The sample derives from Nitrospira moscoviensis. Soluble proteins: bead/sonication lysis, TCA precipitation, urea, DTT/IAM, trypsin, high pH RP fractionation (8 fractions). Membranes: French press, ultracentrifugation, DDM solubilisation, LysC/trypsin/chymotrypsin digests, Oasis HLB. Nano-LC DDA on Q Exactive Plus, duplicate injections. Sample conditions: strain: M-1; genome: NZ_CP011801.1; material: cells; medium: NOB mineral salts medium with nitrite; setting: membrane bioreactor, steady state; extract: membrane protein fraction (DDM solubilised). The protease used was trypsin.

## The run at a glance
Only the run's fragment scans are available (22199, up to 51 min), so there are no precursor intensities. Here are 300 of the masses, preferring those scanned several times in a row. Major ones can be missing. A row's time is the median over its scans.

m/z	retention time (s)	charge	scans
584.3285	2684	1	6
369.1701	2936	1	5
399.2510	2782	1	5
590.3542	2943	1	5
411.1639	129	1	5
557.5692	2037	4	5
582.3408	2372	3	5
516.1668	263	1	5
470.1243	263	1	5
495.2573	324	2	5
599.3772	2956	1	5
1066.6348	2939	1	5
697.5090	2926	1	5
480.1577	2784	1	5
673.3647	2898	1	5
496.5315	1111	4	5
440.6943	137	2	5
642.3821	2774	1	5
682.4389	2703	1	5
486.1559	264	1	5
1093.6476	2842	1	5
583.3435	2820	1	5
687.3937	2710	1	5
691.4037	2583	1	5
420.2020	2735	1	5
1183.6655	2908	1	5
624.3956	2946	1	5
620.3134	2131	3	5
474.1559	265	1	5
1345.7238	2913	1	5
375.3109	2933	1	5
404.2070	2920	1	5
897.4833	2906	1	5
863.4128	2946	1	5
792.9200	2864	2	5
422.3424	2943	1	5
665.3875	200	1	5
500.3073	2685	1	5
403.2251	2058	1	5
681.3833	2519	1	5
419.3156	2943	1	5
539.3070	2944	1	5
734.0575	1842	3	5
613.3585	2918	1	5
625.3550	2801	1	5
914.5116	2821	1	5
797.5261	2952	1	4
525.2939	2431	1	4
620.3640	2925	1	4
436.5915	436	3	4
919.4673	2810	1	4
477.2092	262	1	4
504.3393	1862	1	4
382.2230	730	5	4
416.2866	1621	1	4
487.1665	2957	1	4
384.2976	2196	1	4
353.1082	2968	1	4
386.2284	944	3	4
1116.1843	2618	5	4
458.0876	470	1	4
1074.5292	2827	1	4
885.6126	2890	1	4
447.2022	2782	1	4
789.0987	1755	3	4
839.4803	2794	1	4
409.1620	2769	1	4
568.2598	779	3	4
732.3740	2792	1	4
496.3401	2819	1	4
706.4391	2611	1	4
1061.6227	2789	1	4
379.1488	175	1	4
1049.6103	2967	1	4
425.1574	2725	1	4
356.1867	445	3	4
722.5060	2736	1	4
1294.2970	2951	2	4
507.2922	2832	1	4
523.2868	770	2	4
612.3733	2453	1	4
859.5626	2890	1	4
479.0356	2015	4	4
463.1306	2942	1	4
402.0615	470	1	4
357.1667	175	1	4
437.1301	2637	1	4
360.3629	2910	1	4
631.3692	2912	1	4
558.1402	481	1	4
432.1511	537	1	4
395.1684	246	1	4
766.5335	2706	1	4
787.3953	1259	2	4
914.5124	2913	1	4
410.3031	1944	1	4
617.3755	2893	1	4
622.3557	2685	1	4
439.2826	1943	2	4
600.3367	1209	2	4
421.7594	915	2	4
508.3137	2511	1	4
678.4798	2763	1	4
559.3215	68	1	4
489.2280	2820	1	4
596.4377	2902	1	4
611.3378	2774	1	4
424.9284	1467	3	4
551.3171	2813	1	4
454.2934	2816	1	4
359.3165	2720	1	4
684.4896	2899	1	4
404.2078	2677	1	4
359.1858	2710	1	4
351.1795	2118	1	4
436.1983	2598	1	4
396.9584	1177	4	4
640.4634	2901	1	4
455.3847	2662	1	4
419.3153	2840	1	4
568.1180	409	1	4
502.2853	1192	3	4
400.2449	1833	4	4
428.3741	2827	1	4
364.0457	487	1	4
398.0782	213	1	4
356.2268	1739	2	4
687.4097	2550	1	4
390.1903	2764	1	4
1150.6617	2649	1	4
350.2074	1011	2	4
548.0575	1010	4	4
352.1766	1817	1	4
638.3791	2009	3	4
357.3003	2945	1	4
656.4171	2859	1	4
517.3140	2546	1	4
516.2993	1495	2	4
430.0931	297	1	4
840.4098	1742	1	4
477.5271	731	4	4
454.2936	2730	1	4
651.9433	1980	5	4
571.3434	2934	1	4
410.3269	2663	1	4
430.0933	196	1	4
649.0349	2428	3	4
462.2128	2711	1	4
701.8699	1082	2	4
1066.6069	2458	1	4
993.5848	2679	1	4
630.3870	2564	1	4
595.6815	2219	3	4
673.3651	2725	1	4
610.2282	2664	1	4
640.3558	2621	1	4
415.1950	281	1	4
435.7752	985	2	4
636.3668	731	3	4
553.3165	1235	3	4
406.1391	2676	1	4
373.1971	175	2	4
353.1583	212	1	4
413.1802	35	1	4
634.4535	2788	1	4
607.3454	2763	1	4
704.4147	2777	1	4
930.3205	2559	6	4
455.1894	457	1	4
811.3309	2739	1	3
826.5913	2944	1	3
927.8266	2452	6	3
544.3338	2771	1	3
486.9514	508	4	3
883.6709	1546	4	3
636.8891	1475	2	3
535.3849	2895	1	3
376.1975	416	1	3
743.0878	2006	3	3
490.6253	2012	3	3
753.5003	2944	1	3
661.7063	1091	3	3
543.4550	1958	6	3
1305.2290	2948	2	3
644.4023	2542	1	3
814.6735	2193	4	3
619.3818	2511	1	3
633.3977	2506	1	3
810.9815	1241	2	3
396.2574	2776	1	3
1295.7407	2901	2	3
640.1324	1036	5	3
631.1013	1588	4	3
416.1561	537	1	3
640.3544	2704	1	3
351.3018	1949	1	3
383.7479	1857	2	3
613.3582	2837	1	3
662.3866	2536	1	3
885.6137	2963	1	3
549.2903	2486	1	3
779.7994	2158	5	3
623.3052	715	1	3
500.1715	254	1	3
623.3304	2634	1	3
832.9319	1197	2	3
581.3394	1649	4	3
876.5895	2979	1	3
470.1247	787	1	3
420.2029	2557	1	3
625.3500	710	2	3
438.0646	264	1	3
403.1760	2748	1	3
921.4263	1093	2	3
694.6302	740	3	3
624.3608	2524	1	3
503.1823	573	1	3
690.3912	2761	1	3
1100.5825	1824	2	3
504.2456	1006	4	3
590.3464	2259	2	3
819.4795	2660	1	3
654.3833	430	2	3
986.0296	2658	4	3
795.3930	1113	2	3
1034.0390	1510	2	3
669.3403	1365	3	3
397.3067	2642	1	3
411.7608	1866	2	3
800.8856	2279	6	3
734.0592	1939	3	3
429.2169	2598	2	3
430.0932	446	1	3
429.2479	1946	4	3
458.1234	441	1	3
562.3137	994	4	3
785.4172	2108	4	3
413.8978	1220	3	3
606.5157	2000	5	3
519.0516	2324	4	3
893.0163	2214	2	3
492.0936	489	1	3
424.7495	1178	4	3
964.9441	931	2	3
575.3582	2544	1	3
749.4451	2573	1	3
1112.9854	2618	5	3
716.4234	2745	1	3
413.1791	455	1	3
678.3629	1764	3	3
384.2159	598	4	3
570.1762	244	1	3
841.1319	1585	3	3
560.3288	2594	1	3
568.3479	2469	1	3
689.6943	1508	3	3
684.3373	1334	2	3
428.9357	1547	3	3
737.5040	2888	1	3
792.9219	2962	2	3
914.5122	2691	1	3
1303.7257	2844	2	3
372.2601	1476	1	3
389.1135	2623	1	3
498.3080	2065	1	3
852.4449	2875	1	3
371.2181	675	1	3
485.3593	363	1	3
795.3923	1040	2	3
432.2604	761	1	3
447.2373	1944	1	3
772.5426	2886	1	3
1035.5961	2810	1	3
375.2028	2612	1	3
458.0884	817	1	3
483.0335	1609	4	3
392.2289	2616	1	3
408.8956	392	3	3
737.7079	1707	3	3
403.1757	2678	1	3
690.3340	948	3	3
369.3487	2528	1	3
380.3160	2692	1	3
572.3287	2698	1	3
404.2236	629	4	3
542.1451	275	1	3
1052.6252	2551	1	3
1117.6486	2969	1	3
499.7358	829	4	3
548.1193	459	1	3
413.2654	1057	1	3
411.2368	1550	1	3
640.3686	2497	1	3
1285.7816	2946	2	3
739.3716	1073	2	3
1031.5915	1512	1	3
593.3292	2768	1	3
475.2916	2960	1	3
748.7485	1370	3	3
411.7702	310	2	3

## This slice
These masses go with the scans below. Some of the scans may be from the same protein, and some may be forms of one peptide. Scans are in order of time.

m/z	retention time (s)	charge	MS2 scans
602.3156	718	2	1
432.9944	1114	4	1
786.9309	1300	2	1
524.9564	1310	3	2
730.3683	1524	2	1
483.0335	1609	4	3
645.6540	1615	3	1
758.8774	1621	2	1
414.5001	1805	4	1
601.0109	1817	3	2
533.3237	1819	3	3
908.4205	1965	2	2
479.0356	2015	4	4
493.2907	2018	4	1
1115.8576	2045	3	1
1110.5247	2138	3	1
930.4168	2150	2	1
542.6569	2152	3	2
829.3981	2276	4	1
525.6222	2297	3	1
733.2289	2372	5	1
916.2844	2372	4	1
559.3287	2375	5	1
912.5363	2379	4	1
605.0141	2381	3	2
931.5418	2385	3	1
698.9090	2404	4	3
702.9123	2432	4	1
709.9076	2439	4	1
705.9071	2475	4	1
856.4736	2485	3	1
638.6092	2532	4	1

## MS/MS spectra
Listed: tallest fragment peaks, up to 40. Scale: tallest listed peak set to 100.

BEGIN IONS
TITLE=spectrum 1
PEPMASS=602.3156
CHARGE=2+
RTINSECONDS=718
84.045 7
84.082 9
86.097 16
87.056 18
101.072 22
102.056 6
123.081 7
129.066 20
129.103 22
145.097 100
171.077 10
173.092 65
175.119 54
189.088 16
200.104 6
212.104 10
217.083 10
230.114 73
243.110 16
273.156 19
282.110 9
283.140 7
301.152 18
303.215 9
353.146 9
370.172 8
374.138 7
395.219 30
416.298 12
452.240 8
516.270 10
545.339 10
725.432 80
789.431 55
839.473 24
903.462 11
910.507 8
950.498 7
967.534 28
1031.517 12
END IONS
Annotation:
175.12: y1 +R
303.22: y2 +K
416.30: y3 +I
545.34: y4 +E
789.43: y6 +PM[+15.9949]
395.22: y6++
452.24: y7++ +N
516.27: y9++ +GA
173.09: b2 +TA
230.11: b3 +G
301.15: b4 +A
725.43: y6-CH4SO
839.47: y7-CH4SO
910.51: y8-CH4SO
967.53: y9-CH4SO
212.10: b3-H2O
283.14: b4-H2O
145.10: a2
273.16: a4
101.07: internal AG-CO
129.07: internal AG
200.10: internal AGA
243.11: internal GAN
374.14: internal PM[+15.9949]E
84.05: immonium E-H2O
84.08: immonium K-NH3
86.10: immonium L/I
87.06: immonium N
102.06: immonium E
Best hit: TAGANPM[+15.9949]EIKR
Est. probability: 99%

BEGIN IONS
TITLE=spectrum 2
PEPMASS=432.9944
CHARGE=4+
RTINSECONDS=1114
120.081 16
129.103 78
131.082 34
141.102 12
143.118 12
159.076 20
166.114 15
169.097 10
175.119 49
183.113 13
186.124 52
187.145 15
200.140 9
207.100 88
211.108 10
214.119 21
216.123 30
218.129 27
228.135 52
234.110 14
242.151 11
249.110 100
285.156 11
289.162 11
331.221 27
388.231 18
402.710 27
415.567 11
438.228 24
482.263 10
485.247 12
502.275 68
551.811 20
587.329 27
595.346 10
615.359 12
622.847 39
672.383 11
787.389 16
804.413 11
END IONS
Annotation:
175.12: y1 +R
331.22: y2 +R
166.11: y2++
804.41: y7
402.71: y7++
438.23: y8++ +A
502.28: y9++ +K
551.81: y10++ +V
587.33: y11++ +A
622.85: y12++ +A
415.57: y12+++
672.38: y13++ +V
159.08: b2 +GT
787.39: y7-NH3
131.08: a2
242.15: internal VAA
285.16: internal NVA
120.08: immonium F
Best hit: GTLNVAAVKAPGFGDRR
Est. probability: 99%

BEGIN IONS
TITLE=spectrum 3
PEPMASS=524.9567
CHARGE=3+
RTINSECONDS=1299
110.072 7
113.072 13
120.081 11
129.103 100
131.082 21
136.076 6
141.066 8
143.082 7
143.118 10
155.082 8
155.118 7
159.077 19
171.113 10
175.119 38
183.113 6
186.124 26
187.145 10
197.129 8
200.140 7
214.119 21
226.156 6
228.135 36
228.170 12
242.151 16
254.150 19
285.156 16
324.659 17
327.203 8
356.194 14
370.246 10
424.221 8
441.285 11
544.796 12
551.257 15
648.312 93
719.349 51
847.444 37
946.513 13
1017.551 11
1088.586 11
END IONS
Relative to scan 2, this peptide measures about 156.10 Da lighter. The peaks in common include that scan's b2 and y1. Shifted by that mass, divided by the ion's charge: that scan's y7 to 648.31 (y6 here), y7++ to 324.66 (y6++ here), y9++ to 424.22 (y8++ here), y12++ to 544.80 (y11++ here).
Annotation:
175.12: y1 +R
551.26: y5
648.31: y6 +P
324.66: y6++
719.35: y7 +A
847.44: y8 +K
424.22: y8++
946.51: y9 +V
1017.55: y10 +A
1088.59: y11 +A
544.80: y11++
159.08: b2 +GT
141.07: b2-H2O
254.15: b3-H2O
131.08: a2
143.08: internal AA
143.12: internal VA-CO
155.08: internal PG
171.11: internal VA
186.12: internal NV-CO
200.14: internal KA
214.12: internal NV
228.14: internal LN
228.17: internal VK
242.15: internal VAA
285.16: internal NVA
327.20: internal LNV
356.19: internal NVAA
370.25: internal AAVK
120.08: immonium F
Best hit: GTLNVAAVKAPGFGDR
Est. probability: 99%

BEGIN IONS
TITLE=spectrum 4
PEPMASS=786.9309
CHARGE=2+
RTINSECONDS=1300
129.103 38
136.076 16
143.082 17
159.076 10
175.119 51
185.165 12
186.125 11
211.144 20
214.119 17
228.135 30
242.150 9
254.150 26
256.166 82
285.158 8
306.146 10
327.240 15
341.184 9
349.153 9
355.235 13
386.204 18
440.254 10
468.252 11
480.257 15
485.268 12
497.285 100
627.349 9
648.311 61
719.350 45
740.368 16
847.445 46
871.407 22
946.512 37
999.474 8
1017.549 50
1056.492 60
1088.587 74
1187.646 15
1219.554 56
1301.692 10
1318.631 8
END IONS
The same neutral mass as scan 3, in a different charge state and at about the same time. Recurring here: that scan's b2, y1, y6, y7, y8, y9, y10 and y11.
Annotation:
175.12: y1 +R
648.31: y6
719.35: y7 +A
847.45: y8 +K
946.51: y9 +V
1017.55: y10 +A
1088.59: y11 +A
1187.65: y12 +V
1301.69: y13 +N
159.08: b2 +GT
386.20: b4 +LN
485.27: b5 +V
627.35: b7 +AA
254.15: b3-H2O
468.25: b5-NH3
186.13: internal NV-CO
214.12: internal NV
228.14: internal LN
242.15: internal VAA
285.16: internal NVA
Best hit: GTLNVAAVKAPGFGDR
Est. probability: 99%
Another precursor seems to contribute: AALVYGQMNEPPGAR/2 at m/z 787.39, with b2 143.08, b3 256.17, b4 355.24, y5 497.29, y7 740.37, y8 871.41, y9 999.47, y10 1056.49, y11 1219.55, y12 1318.63

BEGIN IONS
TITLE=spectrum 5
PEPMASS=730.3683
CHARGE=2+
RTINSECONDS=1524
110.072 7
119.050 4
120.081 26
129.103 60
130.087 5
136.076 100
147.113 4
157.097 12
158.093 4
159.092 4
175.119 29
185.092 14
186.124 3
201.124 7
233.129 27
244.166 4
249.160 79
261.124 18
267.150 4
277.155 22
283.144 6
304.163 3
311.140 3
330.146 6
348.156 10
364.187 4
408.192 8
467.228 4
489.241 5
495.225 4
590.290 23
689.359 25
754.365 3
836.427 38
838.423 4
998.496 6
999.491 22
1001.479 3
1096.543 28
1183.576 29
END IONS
Annotation:
175.12: y1 +R
304.16: y2 +E
489.24: y4 +NA
590.29: y5 +T
689.36: y6 +V
836.43: y7 +F
999.49: y8 +Y
1096.54: y9 +P
1183.58: y10 +S
277.16: b2 +YI
364.19: b3 +S
158.09: y1-NH3
249.16: a2
157.10: internal SP-CO
185.09: internal SP
201.12: internal IS
233.13: internal PY-CO
261.12: internal PY
283.14: internal YF-CO
311.14: internal YF
330.15: internal SPY-H2O
348.16: internal SPY
408.19: internal PYF
495.23: internal SPYF
120.08: immonium F
136.08: immonium Y
Best hit: YISPYFVTNAER
Est. probability: 99%

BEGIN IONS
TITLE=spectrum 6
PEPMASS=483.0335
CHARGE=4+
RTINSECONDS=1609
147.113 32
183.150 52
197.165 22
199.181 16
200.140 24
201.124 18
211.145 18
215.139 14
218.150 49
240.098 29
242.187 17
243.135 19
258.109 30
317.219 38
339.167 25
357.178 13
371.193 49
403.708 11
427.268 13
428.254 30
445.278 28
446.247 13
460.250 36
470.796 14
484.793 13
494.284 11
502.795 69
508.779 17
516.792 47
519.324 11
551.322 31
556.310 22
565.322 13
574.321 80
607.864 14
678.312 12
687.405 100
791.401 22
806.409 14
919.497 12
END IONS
Annotation:
147.11: y1 +K
218.15: y2 +A
317.22: y3 +V
445.28: y4 +Q
574.32: y5 +E
687.41: y6 +L
242.19: b2 +KI
806.41: b7
403.71: b7++
919.50: b8 +L
460.25: b8++
516.79: b9++ +L
565.32: b10++ +P
200.14: y2-H2O
201.12: y2-NH3
427.27: y4-H2O
428.25: y4-NH3
556.31: y5-H2O
183.15: internal LP-CO
211.15: internal LP
215.14: internal LE-CO
240.10: internal EQ-H2O
243.14: internal LE
258.11: internal EQ
339.17: internal EQV-H2O
357.18: internal EQV
371.19: internal LEQ
Best hit: KISSM[+15.9949]KDLLPILEQVAK
Est. probability: 99%

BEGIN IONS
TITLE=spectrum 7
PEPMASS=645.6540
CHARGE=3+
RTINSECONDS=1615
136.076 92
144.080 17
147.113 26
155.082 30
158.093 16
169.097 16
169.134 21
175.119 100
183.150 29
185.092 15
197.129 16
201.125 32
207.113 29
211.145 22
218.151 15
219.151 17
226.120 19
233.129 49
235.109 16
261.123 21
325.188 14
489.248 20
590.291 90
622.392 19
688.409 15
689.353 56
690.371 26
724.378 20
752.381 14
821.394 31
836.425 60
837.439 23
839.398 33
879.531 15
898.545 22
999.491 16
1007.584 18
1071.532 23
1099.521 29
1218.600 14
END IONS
Compared with scan 5, this peptide measures about 475.22 Da heavier. Shared peaks include scan 5's y1, y4, y5, y6, y7 and y8. Shifted by that mass: that scan's b2 to 752.38 (b6 here), b3 to 839.40 (b7 here).
Annotation:
175.12: y1 +R
489.25: y4 +NAE
590.29: y5 +T
689.35: y6 +V
836.43: y7 +F
999.49: y8 +Y
752.38: b6
839.40: b7 +S
1099.52: b9 +PY
158.09: y1-NH3
821.39: b7-H2O
235.11: a2
724.38: a6
1071.53: a9
185.09: internal SP
201.13: internal IS
233.13: internal PY-CO
261.12: internal PY
136.08: immonium Y
Best hit: FDRGYISPYFVTNAER
Est. probability: 99%

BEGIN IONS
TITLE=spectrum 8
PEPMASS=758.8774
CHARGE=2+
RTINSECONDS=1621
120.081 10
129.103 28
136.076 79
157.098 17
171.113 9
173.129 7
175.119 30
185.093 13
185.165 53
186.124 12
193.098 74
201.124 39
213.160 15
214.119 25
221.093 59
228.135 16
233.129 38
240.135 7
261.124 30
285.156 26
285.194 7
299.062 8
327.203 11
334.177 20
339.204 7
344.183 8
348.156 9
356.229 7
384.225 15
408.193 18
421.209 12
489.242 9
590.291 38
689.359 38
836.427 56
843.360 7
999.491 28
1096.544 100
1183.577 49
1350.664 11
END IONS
Against scan 5, the neutral mass is about 57.02 Da heavier. Recurring here: scan 5's y1, y4, y5, y6, y7, y8, y9 and y10. Moved by the same mass: that scan's b2 to 334.18 (b3 here), b3 to 421.21 (b4 here).
Annotation:
175.12: y1 +R
489.24: y4 +NAE
590.29: y5 +T
689.36: y6 +V
836.43: y7 +F
999.49: y8 +Y
1096.54: y9 +P
1183.58: y10 +S
221.09: b2 +GY
334.18: b3 +I
421.21: b4 +S
193.10: a2
157.10: internal SP-CO
173.13: internal IS-CO
185.09: internal SP
201.12: internal IS
233.13: internal PY-CO
261.12: internal PY
348.16: internal SPY
408.19: internal PYF
120.08: immonium F
136.08: immonium Y
Best hit: GYISPYFVTNAER
Est. probability: 99%

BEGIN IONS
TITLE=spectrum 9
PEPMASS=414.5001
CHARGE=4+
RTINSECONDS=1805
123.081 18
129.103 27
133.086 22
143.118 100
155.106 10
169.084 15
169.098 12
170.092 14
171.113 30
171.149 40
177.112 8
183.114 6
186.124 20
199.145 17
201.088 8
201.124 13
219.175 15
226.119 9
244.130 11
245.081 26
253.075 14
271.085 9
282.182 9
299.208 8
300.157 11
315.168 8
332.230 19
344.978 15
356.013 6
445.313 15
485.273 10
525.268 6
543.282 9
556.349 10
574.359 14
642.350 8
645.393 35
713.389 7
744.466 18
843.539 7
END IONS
Annotation:
332.23: y2 +K[+57.0215]K
445.31: y3 +L
574.36: y4 +E
645.39: y5 +A
744.47: y6 +V
843.54: y7 +V
171.11: b2 +GI
485.27: b5 +DKA
713.39: b7 +VE
129.10: y1-H2O
556.35: y4-H2O
143.12: a2
171.15: internal VV-CO
199.15: internal VV
201.09: internal AE
244.13: internal DK
299.21: internal LK[+57.0215]
300.16: internal AVE
315.17: internal DKA
Best hit: GIDKAVEVVVAELK[+57.0215]K
Est. probability: 70%

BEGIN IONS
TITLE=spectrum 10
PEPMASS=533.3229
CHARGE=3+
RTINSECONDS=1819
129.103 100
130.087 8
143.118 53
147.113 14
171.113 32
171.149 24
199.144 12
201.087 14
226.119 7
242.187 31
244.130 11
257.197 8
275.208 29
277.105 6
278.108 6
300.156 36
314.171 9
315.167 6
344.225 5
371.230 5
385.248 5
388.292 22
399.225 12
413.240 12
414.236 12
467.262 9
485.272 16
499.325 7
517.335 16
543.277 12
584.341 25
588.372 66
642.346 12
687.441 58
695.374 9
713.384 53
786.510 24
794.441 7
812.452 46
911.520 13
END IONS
Annotation:
147.11: y1 +K
275.21: y2 +K
388.29: y3 +L
517.34: y4 +E
588.37: y5 +A
687.44: y6 +V
344.23: y6++
786.51: y7 +V
171.11: b2 +GI
414.24: b4 +DK
485.27: b5 +A
584.34: b6 +V
713.38: b7 +E
812.45: b8 +V
911.52: b9 +V
129.10: y1-H2O
130.09: y1-NH3
257.20: y2-H2O
499.33: y4-H2O
385.25: y7-NH3++
467.26: b5-H2O
695.37: b7-H2O
794.44: b8-H2O
143.12: a2
171.15: internal VV-CO
199.14: internal VV
201.09: internal AE
242.19: internal LK
244.13: internal DK
300.16: internal AVE
314.17: internal AEL
315.17: internal DKA
371.23: internal ELK
399.23: internal AVEV
413.24: internal VAEL
Best hit: GIDKAVEVVVAELKK
Est. probability: 99%

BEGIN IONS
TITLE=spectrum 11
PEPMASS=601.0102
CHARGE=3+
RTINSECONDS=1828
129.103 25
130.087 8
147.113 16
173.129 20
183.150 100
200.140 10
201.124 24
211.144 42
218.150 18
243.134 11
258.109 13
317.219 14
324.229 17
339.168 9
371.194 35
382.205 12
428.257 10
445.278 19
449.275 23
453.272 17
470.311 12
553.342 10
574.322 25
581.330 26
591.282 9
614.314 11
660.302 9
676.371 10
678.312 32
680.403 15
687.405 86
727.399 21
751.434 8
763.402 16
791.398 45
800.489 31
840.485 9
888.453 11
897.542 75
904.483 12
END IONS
Relative to scan 6, this peptide measures about 128.10 Da lighter. Shared peaks include that scan's y1, y2, y3, y4, y5 and y6. Moved by the same mass: scan 6's b7 to 678.31 (b6 here), b8 to 791.40 (b7 here).
Annotation:
147.11: y1 +K
218.15: y2 +A
317.22: y3 +V
445.28: y4 +Q
574.32: y5 +E
687.41: y6 +L
800.49: y7 +I
897.54: y8 +P
449.28: y8++
201.12: b2 +IS
678.31: b6
791.40: b7 +L
904.48: b8 +L
129.10: y1-H2O
130.09: y1-NH3
200.14: y2-H2O
371.19: b4-CH4SO
614.31: b6-CH4SO
660.30: b6-H2O
727.40: b7-CH4SO
840.49: b8-CH4SO
173.13: a2
763.40: a7
183.15: internal LP-CO
211.14: internal LP
243.13: internal LE
258.11: internal EQ
324.23: internal LLP
453.27: internal PILE
581.33: internal PILEQ
680.40: internal PILEQV
Best hit: ISSM[+15.9949]KDLLPILEQVAK
Est. probability: 99%

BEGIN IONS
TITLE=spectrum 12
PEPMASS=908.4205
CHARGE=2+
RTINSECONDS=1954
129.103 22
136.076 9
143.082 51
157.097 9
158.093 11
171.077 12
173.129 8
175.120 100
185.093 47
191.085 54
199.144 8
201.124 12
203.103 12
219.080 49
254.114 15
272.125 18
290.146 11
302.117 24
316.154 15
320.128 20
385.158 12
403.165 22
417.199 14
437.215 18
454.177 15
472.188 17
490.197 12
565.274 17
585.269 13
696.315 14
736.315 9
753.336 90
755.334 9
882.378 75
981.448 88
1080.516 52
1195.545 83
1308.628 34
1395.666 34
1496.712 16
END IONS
Annotation:
175.12: y1 +R
290.15: y2 +D
437.22: y3 +F
565.27: y4 +Q
696.32: y5 +M
753.34: y6 +G
882.38: y7 +E
981.45: y8 +V
1080.52: y9 +V
1195.55: y10 +D
1308.63: y11 +L
1395.67: y12 +S
1496.71: y13 +T
219.08: b2 +SM
320.13: b3 +T
736.32: b7
158.09: y1-NH3
302.12: b3-H2O
403.17: b4-H2O
490.20: b5-H2O
191.09: a2
173.13: internal SL-CO
185.09: internal TT-H2O
199.14: internal VV
201.12: internal SL
203.10: internal TT
417.20: internal TSLD
Best hit: SMTTSLDVVEGMQFDR
Est. probability: 99%

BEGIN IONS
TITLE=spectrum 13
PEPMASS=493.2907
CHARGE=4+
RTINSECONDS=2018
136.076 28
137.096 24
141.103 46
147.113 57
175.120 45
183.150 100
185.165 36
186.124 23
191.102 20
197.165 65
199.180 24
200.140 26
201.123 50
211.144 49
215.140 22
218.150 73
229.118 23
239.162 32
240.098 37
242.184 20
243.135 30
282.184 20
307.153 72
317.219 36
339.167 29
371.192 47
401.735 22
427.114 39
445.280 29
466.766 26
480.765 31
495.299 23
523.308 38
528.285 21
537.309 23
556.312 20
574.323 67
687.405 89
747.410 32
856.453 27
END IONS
Annotation:
147.11: y1 +K
218.15: y2 +A
317.22: y3 +V
445.28: y4 +Q
574.32: y5 +E
687.41: y6 +L
186.12: b1 +[+57.0215]-K
480.77: b8++
537.31: b9++ +L
200.14: y2-H2O
201.12: y2-NH3
556.31: y5-H2O
282.18: b2-NH3
141.10: b2-H2O++
371.19: internal LEQ
Best hit: [+57.0215]-KISSMKDLLPILEQVAK
Est. probability: 35%
Next best: K[+57.0215]ISSMKDLLPILEQVAK (30%); KISSMK[+57.0215]DLLPILEQVAK (5%)

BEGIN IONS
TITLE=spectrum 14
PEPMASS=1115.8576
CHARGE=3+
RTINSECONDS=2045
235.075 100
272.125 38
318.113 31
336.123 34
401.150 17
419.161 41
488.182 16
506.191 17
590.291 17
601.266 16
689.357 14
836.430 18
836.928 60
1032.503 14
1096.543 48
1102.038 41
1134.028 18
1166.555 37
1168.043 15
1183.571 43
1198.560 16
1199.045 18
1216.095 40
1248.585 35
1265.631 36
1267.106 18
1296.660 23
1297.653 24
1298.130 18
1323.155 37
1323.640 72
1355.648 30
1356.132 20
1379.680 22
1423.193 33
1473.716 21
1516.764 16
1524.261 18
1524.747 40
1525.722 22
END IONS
Compared with scan 7, the neutral mass is about 1410.61 Da heavier. The peaks in common include scan 7's y5, y6 and y7.
Annotation:
590.29: y5
689.36: y6 +V
836.43: y7 +F
1096.54: y9 +PY
1183.57: y10 +S
1296.66: y11 +I
1516.76: y13 +GY
836.93: y14++ +R
1134.03: y19++
1198.56: y20++ +E
235.08: b2 +SM[+15.9949]
336.12: b3 +T
1166.56: y10-NH3
1102.04: y19-CH4SO++
272.13: b3-CH4SO
318.11: b3-H2O
419.16: b4-H2O
506.19: b5-H2O
1297.65: y11 iso1
Best hit: SM[+15.9949]TTSLDVVEGM[+15.9949]QFDRGYISPYFVTNAER
Est. probability: 90%

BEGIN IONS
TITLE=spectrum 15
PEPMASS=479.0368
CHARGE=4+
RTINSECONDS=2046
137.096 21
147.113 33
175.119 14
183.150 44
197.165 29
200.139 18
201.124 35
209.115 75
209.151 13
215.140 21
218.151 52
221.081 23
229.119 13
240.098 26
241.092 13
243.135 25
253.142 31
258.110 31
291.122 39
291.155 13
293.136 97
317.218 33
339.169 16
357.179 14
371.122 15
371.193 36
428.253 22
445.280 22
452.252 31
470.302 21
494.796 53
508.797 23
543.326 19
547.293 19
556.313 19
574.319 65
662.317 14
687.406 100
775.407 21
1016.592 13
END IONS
Against scan 6, this peptide measures about 15.99 Da lighter. Recurring here: scan 6's y1, y2, y3, y4, y5 and y6. Shifted by that mass, divided by the ion's charge: scan 6's b8++ to 452.25, b9++ to 508.80.
Annotation:
147.11: y1 +K
218.15: y2 +A
317.22: y3 +V
445.28: y4 +Q
574.32: y5 +E
687.41: y6 +L
547.29: b5
452.25: b8++ +KDL
1016.59: b9 +L
508.80: b9++
200.14: y2-H2O
201.12: y2-NH3
428.25: y4-NH3
556.31: y5-H2O
339.17: internal EQV-H2O
357.18: internal EQV
371.19: internal LEQ
470.30: internal KDLL
Best hit: KISSMKDLLPILEQVAK
Est. probability: 99%

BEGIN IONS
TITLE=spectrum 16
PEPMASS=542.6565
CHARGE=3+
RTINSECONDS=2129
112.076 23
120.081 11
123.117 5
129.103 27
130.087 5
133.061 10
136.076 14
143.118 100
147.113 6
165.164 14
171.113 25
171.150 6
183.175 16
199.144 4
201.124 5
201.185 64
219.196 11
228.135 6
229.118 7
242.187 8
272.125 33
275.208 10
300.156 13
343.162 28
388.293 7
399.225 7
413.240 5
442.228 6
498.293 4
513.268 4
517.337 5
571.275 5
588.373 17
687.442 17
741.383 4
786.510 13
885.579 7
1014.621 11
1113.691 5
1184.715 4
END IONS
Against scan 10, this peptide measures about 28.00 Da heavier. Shared peaks include that scan's y1, y2, y3, y4, y5, y6 and y7. Moved by the same mass: scan 10's b4 to 442.23, b5 to 513.27, b7 to 741.38.
Annotation:
147.11: y1 +K
275.21: y2 +K
388.29: y3 +L
517.34: y4 +E
588.37: y5 +A
687.44: y6 +V
786.51: y7 +V
885.58: y8 +V
1014.62: y9 +E
1113.69: y10 +V
442.23: b4
513.27: b5 +A
741.38: b7 +VE
129.10: y1-H2O
130.09: y1-NH3
171.11: a2
300.16: internal AVE
399.23: internal AVEV
413.24: internal VAEL
Best hit: [+27.9949]-GIDKAVEVVVAELKK
Est. probability: 60%
Next best: GIDK[+27.9949]AVEVVVAELKK (30%)

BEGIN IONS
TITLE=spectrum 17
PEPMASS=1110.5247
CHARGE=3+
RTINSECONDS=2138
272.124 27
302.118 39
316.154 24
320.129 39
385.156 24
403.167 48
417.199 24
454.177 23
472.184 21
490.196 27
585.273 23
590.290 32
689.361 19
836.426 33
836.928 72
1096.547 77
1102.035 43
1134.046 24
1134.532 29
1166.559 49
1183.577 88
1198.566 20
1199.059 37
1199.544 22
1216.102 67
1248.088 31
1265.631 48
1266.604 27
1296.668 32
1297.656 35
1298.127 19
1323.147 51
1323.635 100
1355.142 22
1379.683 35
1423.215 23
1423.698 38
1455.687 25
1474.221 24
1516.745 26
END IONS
Compared with scan 14, this peptide measures about 16.00 Da lighter. Shared peaks include scan 14's y7, y9, y10, y11, y13, y14++, y19++ and y20++. Shifted by that mass: that scan's b3 to 320.13.
Annotation:
590.29: y5
689.36: y6 +V
836.43: y7 +F
1096.55: y9 +PY
1183.58: y10 +S
1296.67: y11 +I
1516.75: y13 +GY
836.93: y14++ +R
1134.05: y19++
1198.57: y20++ +E
1248.09: y21++ +V
1355.14: y23++ +DV
320.13: b3 +SMT
1166.56: y10-NH3
1102.04: y19-CH4SO++
1323.15: y23-CH4SO++
302.12: b3-H2O
403.17: b4-H2O
490.20: b5-H2O
316.15: internal SLD
417.20: internal TSLD
1199.06: y20++ iso1
Best hit: SMTTSLDVVEGM[+15.9949]QFDRGYISPYFVTNAER
Est. probability: 90%

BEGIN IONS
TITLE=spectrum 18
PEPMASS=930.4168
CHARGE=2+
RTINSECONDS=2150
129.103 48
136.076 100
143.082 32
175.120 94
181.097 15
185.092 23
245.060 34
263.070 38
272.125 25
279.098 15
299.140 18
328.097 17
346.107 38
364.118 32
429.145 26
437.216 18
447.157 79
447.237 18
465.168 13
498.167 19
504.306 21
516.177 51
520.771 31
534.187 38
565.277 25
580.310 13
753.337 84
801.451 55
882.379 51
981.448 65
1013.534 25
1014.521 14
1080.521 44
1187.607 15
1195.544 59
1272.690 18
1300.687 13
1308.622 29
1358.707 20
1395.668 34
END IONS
Against scan 12, the neutral mass is about 43.99 Da heavier. Shared peaks include scan 12's y4, y6, y7, y8, y9, y10, y11 and y12. Shifted by that mass: scan 12's b2 to 263.07, b3 to 364.12.
Annotation:
175.12: y1 +R
437.22: y3 +FD
565.28: y4 +Q
753.34: y6 +GM
882.38: y7 +E
981.45: y8 +V
1080.52: y9 +V
1195.54: y10 +D
1308.62: y11 +L
1395.67: y12 +S
263.07: b2 +[+27.9949]-SM[+15.9949]
364.12: b3 +T
465.17: b4 +T
245.06: b2-H2O
346.11: b3-H2O
447.16: b4-H2O
534.19: b5-H2O
Best hit: [+27.9949]-SM[+15.9949]TTSLDVVEGMQFDR
Est. probability: 90%

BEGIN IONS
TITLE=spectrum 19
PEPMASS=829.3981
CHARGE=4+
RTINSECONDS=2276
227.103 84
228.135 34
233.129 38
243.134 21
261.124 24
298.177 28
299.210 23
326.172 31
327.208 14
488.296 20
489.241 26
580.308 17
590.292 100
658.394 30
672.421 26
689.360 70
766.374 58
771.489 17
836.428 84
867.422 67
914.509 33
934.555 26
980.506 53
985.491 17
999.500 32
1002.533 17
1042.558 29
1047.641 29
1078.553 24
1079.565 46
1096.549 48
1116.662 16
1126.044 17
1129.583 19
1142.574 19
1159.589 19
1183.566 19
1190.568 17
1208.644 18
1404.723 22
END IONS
Annotation:
489.24: y4
590.29: y5 +T
689.36: y6 +V
836.43: y7 +F
999.50: y8 +Y
1096.55: y9 +P
1183.57: y10 +S
1126.04: y19++
1190.57: y20++ +E
1078.55: y9-H2O
298.18: internal ISP
1079.57: y9-H2O iso1
Best hit: SMTTSLDVVEGMQFDRGYISPYFVTNAER at M+1
Est. probability: 90%

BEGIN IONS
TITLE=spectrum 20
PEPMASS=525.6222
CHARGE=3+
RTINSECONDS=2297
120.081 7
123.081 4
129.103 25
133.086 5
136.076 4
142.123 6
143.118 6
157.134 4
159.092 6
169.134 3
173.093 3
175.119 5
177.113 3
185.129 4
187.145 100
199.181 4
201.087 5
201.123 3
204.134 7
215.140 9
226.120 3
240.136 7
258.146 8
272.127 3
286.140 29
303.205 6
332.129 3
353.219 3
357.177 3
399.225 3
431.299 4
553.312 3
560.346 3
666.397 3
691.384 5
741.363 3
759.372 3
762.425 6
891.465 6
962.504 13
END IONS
Annotation:
204.13: y2 +GK
303.21: y3 +V
431.30: y4 +K
560.35: y5 +E
691.38: y6 +M
762.43: y7 +A
891.47: y8 +E
962.50: y9 +A
215.14: b2 +TI
129.10: y1-H2O
187.15: a2
157.13: internal IA-CO
173.09: internal AE-CO
185.13: internal IA
201.09: internal AE
240.14: internal EK-H2O
258.15: internal EK
272.13: internal AEA
286.14: internal IGD
332.13: internal EAM
399.23: internal IGDL
Best hit: TIGDLIAEAMEKVGK
Est. probability: 99%

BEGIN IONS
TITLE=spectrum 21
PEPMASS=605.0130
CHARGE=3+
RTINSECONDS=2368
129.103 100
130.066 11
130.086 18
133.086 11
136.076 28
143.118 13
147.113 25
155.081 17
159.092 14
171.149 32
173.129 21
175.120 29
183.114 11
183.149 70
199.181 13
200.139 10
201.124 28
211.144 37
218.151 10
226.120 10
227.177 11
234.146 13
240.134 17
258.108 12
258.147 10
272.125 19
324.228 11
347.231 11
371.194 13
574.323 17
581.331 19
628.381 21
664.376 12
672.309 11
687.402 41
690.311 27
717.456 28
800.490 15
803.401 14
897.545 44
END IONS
Annotation:
147.11: y1 +K
218.15: y2 +A
574.32: y5 +EQV
687.40: y6 +L
800.49: y7 +I
897.55: y8 +P
690.31: b6
803.40: b7 +L
129.10: y1-H2O
130.09: y1-NH3
200.14: y2-H2O
672.31: b6-H2O
201.12: a2
324.23: internal LLP
371.19: internal LEQ
581.33: internal PILEQ
Best hit: [+27.9949]-ISSMKDLLPILEQVAK
Est. probability: 45%
Next best: ISSMK[+27.9949]DLLPILEQVAK (15%); ISS[+27.9949]MKDLLPILEQVAK (10%)

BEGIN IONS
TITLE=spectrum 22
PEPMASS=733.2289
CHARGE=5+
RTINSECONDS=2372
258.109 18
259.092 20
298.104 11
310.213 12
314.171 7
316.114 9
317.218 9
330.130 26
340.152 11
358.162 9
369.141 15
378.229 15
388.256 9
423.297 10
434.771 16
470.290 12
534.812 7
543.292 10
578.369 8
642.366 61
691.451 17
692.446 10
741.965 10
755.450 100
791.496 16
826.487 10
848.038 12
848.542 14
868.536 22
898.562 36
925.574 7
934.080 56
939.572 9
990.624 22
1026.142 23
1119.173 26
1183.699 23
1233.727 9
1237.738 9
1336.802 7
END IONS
Annotation:
317.22: y3 +AVK
388.26: y4 +A
741.97: y14++
791.50: y15++ +V
848.04: y16++ +L
898.56: y17++ +T
934.08: y18++ +A
990.62: y19++ +L
1026.14: y20++ +A
1119.17: y22++ +GE
1183.70: y23++ +E
543.29: b5
642.37: b6 +V
755.45: b7 +I
378.23: b7++
868.54: b8 +I
434.77: b8++
939.57: b9 +A
470.29: b9++
534.81: b10++ +E
925.57: y18-NH3++
578.37: b6-CH4SO
691.45: b7-CH4SO
258.11: internal GEA
259.09: internal EE
298.10: internal EGE-H2O
310.21: internal PLV
314.17: internal IAE
316.11: internal EGE
330.13: internal AEE
340.15: internal EEV-H2O
358.16: internal EEV
423.30: internal PLVI
848.54: y16++ iso1
Best hit: M[+15.9949]GKPLVIIAEEVEGEALATLVVNKLRGTLNVAAVK
Est. probability: 99%

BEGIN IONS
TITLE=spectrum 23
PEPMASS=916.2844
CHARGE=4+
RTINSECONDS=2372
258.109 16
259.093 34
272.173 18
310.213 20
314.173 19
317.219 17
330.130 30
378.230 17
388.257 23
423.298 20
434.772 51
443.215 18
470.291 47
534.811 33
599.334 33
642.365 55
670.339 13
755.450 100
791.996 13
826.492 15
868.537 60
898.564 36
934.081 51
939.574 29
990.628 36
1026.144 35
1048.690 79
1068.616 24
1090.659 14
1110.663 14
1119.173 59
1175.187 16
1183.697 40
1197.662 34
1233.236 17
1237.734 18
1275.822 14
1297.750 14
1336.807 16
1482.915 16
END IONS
Same neutral mass as scan 22, in a different charge state and at about the same time. The peaks in common include scan 22's y3, y4, y17++, y18++, y19++, y20++, y22++ and y23++.
Annotation:
317.22: y3 +AVK
388.26: y4 +A
1482.92: y14
898.56: y17++ +TLV
934.08: y18++ +A
990.63: y19++ +L
1026.14: y20++ +A
1090.66: y21++ +E
1119.17: y22++ +G
1183.70: y23++ +E
1233.24: y24++ +V
1297.75: y25++ +E
1110.66: y32+++
642.37: b6
755.45: b7 +I
378.23: b7++
868.54: b8 +I
434.77: b8++
939.57: b9 +A
470.29: b9++
1068.62: b10 +E
534.81: b10++
1197.66: b11 +E
599.33: b11++
1175.19: y23-NH3++
258.11: internal GEA
259.09: internal EE
310.21: internal PLV
314.17: internal IAE
330.13: internal AEE
423.30: internal PLVI
443.22: internal IAEE
Best hit: M[+15.9949]GKPLVIIAEEVEGEALATLVVNKLRGTLNVAAVK
Est. probability: 99%

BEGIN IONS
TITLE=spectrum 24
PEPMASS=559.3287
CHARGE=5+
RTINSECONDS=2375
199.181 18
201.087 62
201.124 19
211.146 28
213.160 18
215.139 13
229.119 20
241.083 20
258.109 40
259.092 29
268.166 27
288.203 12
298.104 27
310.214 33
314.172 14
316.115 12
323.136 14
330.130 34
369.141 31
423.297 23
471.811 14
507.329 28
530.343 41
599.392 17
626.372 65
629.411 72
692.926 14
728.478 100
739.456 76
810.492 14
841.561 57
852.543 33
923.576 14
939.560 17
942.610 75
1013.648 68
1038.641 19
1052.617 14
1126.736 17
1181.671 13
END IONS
Annotation:
288.20: y2 +LR
530.34: y4 +NK
629.41: y5 +V
728.48: y6 +V
841.56: y7 +L
942.61: y8 +T
471.81: y8++
1013.65: y9 +A
507.33: y9++
1126.74: y10 +L
599.39: y11++ +A
626.37: b6
739.46: b7 +I
852.54: b8 +I
923.58: b9 +A
1052.62: b10 +E
1181.67: b11 +E
201.09: internal AE
201.12: internal EV-CO
211.15: internal PL
213.16: internal LV
215.14: internal TL
229.12: internal EV
241.08: internal EE-H2O
258.11: internal GEA
259.09: internal EE
298.10: internal EGE-H2O
310.21: internal PLV
314.17: internal IAE
316.12: internal EGE
330.13: internal AEE
423.30: internal PLVI
Best hit: MGKPLVIIAEEVEGEALATLVVNKLR
Est. probability: 99%

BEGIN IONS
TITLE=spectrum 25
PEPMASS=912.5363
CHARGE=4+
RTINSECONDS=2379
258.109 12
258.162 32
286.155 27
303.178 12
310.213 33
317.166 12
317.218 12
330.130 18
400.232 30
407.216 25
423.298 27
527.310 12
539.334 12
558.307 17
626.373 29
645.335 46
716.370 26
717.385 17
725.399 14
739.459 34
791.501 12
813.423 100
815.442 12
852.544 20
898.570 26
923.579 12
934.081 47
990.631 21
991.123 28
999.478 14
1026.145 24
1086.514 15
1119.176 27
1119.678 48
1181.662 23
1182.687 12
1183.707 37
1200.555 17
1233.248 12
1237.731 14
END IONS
Annotation:
317.22: y3 +AVK
791.50: y15++
898.57: y17++ +TL
934.08: y18++ +A
990.63: y19++ +L
1026.15: y20++ +A
1119.18: y22++ +GE
1183.71: y23++ +E
1233.25: y24++ +V
317.17: b3 +MGK
527.31: b5 +PL
626.37: b6 +V
739.46: b7 +I
852.54: b8 +I
923.58: b9 +A
1181.66: b11 +EE
725.40: b14-NH3++
258.11: internal GEA
310.21: internal PLV
330.13: internal AEE
423.30: internal PLVI
1119.68: y22++ iso1
Best hit: MGKPLVIIAEEVEGEALATLVVNKLRGTLNVAAVK at M+1
Est. probability: 90%

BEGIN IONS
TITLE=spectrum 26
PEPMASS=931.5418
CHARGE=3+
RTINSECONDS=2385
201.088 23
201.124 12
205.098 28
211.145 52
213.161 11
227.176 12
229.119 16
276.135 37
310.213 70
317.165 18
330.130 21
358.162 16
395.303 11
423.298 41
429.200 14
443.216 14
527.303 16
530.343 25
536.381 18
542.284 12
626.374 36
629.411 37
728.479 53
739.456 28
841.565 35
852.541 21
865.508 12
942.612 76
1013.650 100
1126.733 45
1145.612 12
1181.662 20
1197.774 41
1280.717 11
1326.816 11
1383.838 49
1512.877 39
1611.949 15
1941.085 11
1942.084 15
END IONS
The same neutral mass as scan 24, in a different charge state and at about the same time. The peaks in common include scan 24's b11, y4, y5, y6, y7, y8, y9 and y10.
Annotation:
530.34: y4
629.41: y5 +V
728.48: y6 +V
841.57: y7 +L
942.61: y8 +T
1013.65: y9 +A
1126.73: y10 +L
1197.77: y11 +A
1326.82: y12 +E
1383.84: y13 +G
1512.88: y14 +E
1611.95: y15 +V
1941.09: y18 +AEE
317.17: b3 +MGK
527.30: b5 +PL
626.37: b6 +V
739.46: b7 +I
852.54: b8 +I
1181.66: b11 +AEE
201.09: internal AE
201.12: internal EV-CO
211.15: internal PL
213.16: internal LV
227.18: internal II
229.12: internal EV
310.21: internal PLV
330.13: internal AEE
358.16: internal EEV
423.30: internal PLVI
429.20: internal AEEV
443.22: internal IAEE
536.38: internal PLVII
1942.08: y18 iso1
Best hit: MGKPLVIIAEEVEGEALATLVVNKLR
Est. probability: 99%

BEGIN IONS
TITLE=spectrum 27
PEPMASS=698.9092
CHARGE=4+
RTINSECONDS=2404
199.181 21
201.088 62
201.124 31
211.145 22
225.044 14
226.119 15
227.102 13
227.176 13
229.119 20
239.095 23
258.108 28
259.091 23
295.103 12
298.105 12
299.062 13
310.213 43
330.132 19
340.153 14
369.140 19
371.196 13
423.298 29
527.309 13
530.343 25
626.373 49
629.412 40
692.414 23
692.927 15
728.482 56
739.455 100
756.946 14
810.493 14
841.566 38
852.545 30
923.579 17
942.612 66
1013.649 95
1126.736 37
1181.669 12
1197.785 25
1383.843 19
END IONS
Same neutral mass as scan 24, in a different charge state and at about the same time. Recurring here: that scan's b11, y4, y5, y6, y7, y8, y9 and y10.
Annotation:
530.34: y4
629.41: y5 +V
728.48: y6 +V
841.57: y7 +L
942.61: y8 +T
1013.65: y9 +A
1126.74: y10 +L
1197.79: y11 +A
1383.84: y13 +GE
692.41: y13++
756.95: y14++ +E
527.31: b5
626.37: b6 +V
739.46: b7 +I
852.55: b8 +I
923.58: b9 +A
1181.67: b11 +EE
199.18: internal II-CO
201.09: internal AE
201.12: internal EV-CO
211.15: internal PL
227.18: internal II
229.12: internal EV
258.11: internal GEA
310.21: internal PLV
330.13: internal AEE
371.20: internal GEAL
423.30: internal PLVI
Best hit: MGKPLVIIAEEVEGEALATLVVNKLR
Est. probability: 99%

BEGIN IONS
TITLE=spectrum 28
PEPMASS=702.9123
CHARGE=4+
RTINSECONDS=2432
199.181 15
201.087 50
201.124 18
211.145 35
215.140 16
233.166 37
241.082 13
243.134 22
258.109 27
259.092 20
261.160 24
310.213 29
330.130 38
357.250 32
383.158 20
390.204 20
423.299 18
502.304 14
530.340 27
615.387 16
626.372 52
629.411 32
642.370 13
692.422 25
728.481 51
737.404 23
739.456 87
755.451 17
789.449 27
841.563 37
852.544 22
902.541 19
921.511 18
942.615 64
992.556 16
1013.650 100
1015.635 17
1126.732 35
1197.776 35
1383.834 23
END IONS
Relative to scan 27, the neutral mass is about 16.01 Da heavier. Shared peaks include scan 27's y6, y7, y8, y9, y10, y11, y13 and y13++. Moved by the same mass: scan 27's b6 to 642.37, b7 to 755.45.
Annotation:
530.34: y4
629.41: y5 +V
728.48: y6 +V
841.56: y7 +L
942.62: y8 +T
1013.65: y9 +A
1126.73: y10 +L
1197.78: y11 +A
1383.83: y13 +GE
692.42: y13++
642.37: b6
755.45: b7 +I
258.11: internal GEA
310.21: internal PLV
330.13: internal AEE
423.30: internal PLVI
Best hit: M[+15.9949]GKPLVIIAEEVEGEALATLVVNKLR
Est. probability: 90%

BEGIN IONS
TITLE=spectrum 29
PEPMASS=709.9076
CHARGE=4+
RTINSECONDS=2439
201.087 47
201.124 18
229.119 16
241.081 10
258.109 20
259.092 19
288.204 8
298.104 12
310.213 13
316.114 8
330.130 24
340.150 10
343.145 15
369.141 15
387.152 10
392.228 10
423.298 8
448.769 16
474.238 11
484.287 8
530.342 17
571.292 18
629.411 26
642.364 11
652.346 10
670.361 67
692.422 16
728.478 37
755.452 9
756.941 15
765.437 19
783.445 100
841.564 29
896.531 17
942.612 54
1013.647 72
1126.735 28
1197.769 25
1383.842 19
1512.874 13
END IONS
Relative to scan 28, the neutral mass is about 27.98 Da heavier. Shared peaks include that scan's y6, y7, y8, y9, y10, y11, y13 and y13++. Shifted by that mass: that scan's b6 to 670.36, b7 to 783.45.
Annotation:
288.20: y2 +LR
530.34: y4 +NK
629.41: y5 +V
728.48: y6 +V
841.56: y7 +L
942.61: y8 +T
1013.65: y9 +A
1126.74: y10 +L
1197.77: y11 +A
1383.84: y13 +GE
692.42: y13++
1512.87: y14 +E
756.94: y14++
571.29: b5
670.36: b6 +V
783.45: b7 +I
392.23: b7++
896.53: b8 +I
448.77: b8++
484.29: b9++ +A
343.15: b3-H2O
652.35: b6-H2O
765.44: b7-H2O
642.36: a6
755.45: a7
201.09: internal AE
201.12: internal EV-CO
229.12: internal EV
241.08: internal EE-H2O
258.11: internal GEA
259.09: internal EE
298.10: internal EGE-H2O
310.21: internal PLV
316.11: internal EGE
330.13: internal AEE
387.15: internal EGEA
423.30: internal PLVI
Best hit: [+27.9949]-M[+15.9949]GKPLVIIAEEVEGEALATLVVNKLR
Est. probability: 80%

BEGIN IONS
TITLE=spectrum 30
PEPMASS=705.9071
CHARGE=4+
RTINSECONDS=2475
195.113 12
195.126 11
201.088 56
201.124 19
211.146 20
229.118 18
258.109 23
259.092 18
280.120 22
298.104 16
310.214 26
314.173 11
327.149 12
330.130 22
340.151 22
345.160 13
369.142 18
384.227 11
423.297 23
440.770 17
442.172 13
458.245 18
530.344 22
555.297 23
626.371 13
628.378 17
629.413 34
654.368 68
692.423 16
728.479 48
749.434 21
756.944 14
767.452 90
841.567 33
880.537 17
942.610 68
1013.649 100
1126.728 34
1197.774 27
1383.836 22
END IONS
Against scan 27, this peptide measures about 27.99 Da heavier. Recurring here: that scan's y7, y8, y9, y10, y11, y13, y13++ and y14++. Moved by the same mass: scan 27's b5 to 555.30, b6 to 654.37, b7 to 767.45, b8 to 880.54.
Annotation:
530.34: y4
629.41: y5 +V
728.48: y6 +V
841.57: y7 +L
942.61: y8 +T
1013.65: y9 +A
1126.73: y10 +L
1197.77: y11 +A
1383.84: y13 +GE
692.42: y13++
756.94: y14++ +E
345.16: b3 +[+27.9949]-MGK
555.30: b5 +PL
654.37: b6 +V
767.45: b7 +I
384.23: b7++
880.54: b8 +I
440.77: b8++
327.15: b3-H2O
749.43: b7-H2O
626.37: a6
201.09: internal AE
201.12: internal EV-CO
211.15: internal PL
229.12: internal EV
258.11: internal GEA
259.09: internal EE
310.21: internal PLV
314.17: internal IAE
330.13: internal AEE
423.30: internal PLVI
Best hit: [+27.9949]-MGKPLVIIAEEVEGEALATLVVNKLR
Est. probability: 80%

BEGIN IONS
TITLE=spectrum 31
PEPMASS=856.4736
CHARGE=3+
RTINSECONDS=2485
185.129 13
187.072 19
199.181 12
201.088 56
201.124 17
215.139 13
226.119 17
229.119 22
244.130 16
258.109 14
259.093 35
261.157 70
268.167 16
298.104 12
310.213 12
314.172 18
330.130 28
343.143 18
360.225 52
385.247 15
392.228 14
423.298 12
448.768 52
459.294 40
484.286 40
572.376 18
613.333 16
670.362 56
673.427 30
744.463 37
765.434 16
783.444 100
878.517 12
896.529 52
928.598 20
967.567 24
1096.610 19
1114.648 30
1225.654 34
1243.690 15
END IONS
Annotation:
261.16: y2 +NK
360.23: y3 +V
459.29: y4 +V
572.38: y5 +L
673.43: y6 +T
744.46: y7 +A
1114.65: y11
1243.69: y12 +E
670.36: b6
783.44: b7 +I
392.23: b7++
896.53: b8 +I
448.77: b8++
967.57: b9 +A
484.29: b9++
1096.61: b10 +E
1225.65: b11 +E
613.33: b11++
244.13: y2-NH3
343.14: b3-H2O
765.43: b7-H2O
878.52: b8-H2O
185.13: internal IA
187.07: internal EG
201.09: internal AE
201.12: internal EV-CO
215.14: internal TL
229.12: internal EV
258.11: internal GEA
259.09: internal EE
310.21: internal PLV
314.17: internal IAE
330.13: internal AEE
385.25: internal ATLV
423.30: internal PLVI
Best hit: [+27.9949]-M[+15.9949]GKPLVIIAEEVEGEALATLVVNK
Est. probability: 50%

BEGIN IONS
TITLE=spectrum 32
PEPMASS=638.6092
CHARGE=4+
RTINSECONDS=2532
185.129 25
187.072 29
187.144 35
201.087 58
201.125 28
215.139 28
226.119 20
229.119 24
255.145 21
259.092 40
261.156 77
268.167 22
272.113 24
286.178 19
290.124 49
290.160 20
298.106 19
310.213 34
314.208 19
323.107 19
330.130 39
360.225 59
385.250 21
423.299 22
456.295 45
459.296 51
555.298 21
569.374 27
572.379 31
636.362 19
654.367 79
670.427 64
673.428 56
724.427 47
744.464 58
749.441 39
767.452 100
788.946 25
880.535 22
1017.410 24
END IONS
Annotation:
261.16: y2 +NK
360.23: y3 +V
459.30: y4 +V
572.38: y5 +L
673.43: y6 +T
744.46: y7 +A
555.30: b5
654.37: b6 +V
767.45: b7 +I
880.54: b8 +I
636.36: b6-H2O
749.44: b7-H2O
185.13: internal IA
187.07: internal EG
187.14: internal TL-CO
201.09: internal AE
201.13: internal EV-CO
215.14: internal TL
229.12: internal EV
259.09: internal EE
268.17: internal LAT-H2O
286.18: internal LAT
310.21: internal PLV
314.21: internal TLV
330.13: internal AEE
423.30: internal PLVI
Best hit: [+27.9949]-MGKPLVIIAEEVEGEALATLVVNK
Est. probability: 35%

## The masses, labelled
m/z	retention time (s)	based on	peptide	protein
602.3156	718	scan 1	TAGANPM[+15.9949]EIKR	groEL
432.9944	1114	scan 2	GTLNVAAVKAPGFGDRR	groEL
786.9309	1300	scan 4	GTLNVAAVKAPGFGDR	groEL
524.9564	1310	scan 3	GTLNVAAVKAPGFGDR	groEL
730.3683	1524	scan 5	YISPYFVTNAER	groEL
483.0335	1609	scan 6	KISSM[+15.9949]KDLLPILEQVAK	groEL
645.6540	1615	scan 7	FDRGYISPYFVTNAER	groEL
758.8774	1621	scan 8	GYISPYFVTNAER	groEL
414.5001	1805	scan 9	GIDKAVEVVVAELK[+57.0215]K (uncertain)	groEL, if the peptide is right
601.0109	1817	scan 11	ISSM[+15.9949]KDLLPILEQVAK	groEL
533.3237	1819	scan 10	GIDKAVEVVVAELKK	groEL
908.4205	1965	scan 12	SMTTSLDVVEGMQFDR	groEL
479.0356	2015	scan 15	KISSMKDLLPILEQVAK	groEL
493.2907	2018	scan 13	[+57.0215]-KISSMKDLLPILEQVAK (only a guess)	groEL, if the peptide is right
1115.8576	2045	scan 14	SM[+15.9949]TTSLDVVEGM[+15.9949]QFDRGYISPYFVTNAER	groEL
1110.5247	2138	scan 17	SMTTSLDVVEGM[+15.9949]QFDRGYISPYFVTNAER	groEL
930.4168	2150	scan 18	[+27.9949]-SM[+15.9949]TTSLDVVEGMQFDR	groEL
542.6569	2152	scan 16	[+27.9949]-GIDKAVEVVVAELKK (site uncertain)	groEL
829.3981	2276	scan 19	SMTTSLDVVEGMQFDRGYISPYFVTNAER at M+1	groEL
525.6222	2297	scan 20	TIGDLIAEAMEKVGK	groEL
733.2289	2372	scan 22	M[+15.9949]GKPLVIIAEEVEGEALATLVVNKLRGTLNVAAVK	groEL
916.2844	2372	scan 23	M[+15.9949]GKPLVIIAEEVEGEALATLVVNKLRGTLNVAAVK	groEL
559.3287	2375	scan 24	MGKPLVIIAEEVEGEALATLVVNKLR	groEL
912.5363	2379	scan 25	MGKPLVIIAEEVEGEALATLVVNKLRGTLNVAAVK at M+1	groEL
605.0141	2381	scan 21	[+27.9949]-ISSMKDLLPILEQVAK (only a guess)	groEL, if the peptide is right
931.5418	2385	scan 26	MGKPLVIIAEEVEGEALATLVVNKLR	groEL
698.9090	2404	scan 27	MGKPLVIIAEEVEGEALATLVVNKLR	groEL
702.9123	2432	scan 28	M[+15.9949]GKPLVIIAEEVEGEALATLVVNKLR	groEL
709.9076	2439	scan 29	[+27.9949]-M[+15.9949]GKPLVIIAEEVEGEALATLVVNKLR (uncertain)	groEL, if the peptide is right
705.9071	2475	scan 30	[+27.9949]-MGKPLVIIAEEVEGEALATLVVNKLR (uncertain)	groEL, if the peptide is right
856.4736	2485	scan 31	[+27.9949]-M[+15.9949]GKPLVIIAEEVEGEALATLVVNK (uncertain)	groEL, if the peptide is right
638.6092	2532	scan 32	[+27.9949]-MGKPLVIIAEEVEGEALATLVVNK (only a guess)	groEL, if the peptide is right

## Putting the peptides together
- Scans 1, 2, 3, 4, 5, 6, 7, 8, 10, 11, 12, 14, 15, 16, 17, 18, 19, 20, 22, 23, 24, 25, 26, 27 and 28: 14 peptides of Chaperonin GroEL (groEL, A0A0K2G9S5). These scans cover residues 107-132, 156-170, 181-209 and 225-284 of its 545 residues. Scans 9, 13, 21, 29, 30, 31 and 32 may belong here too.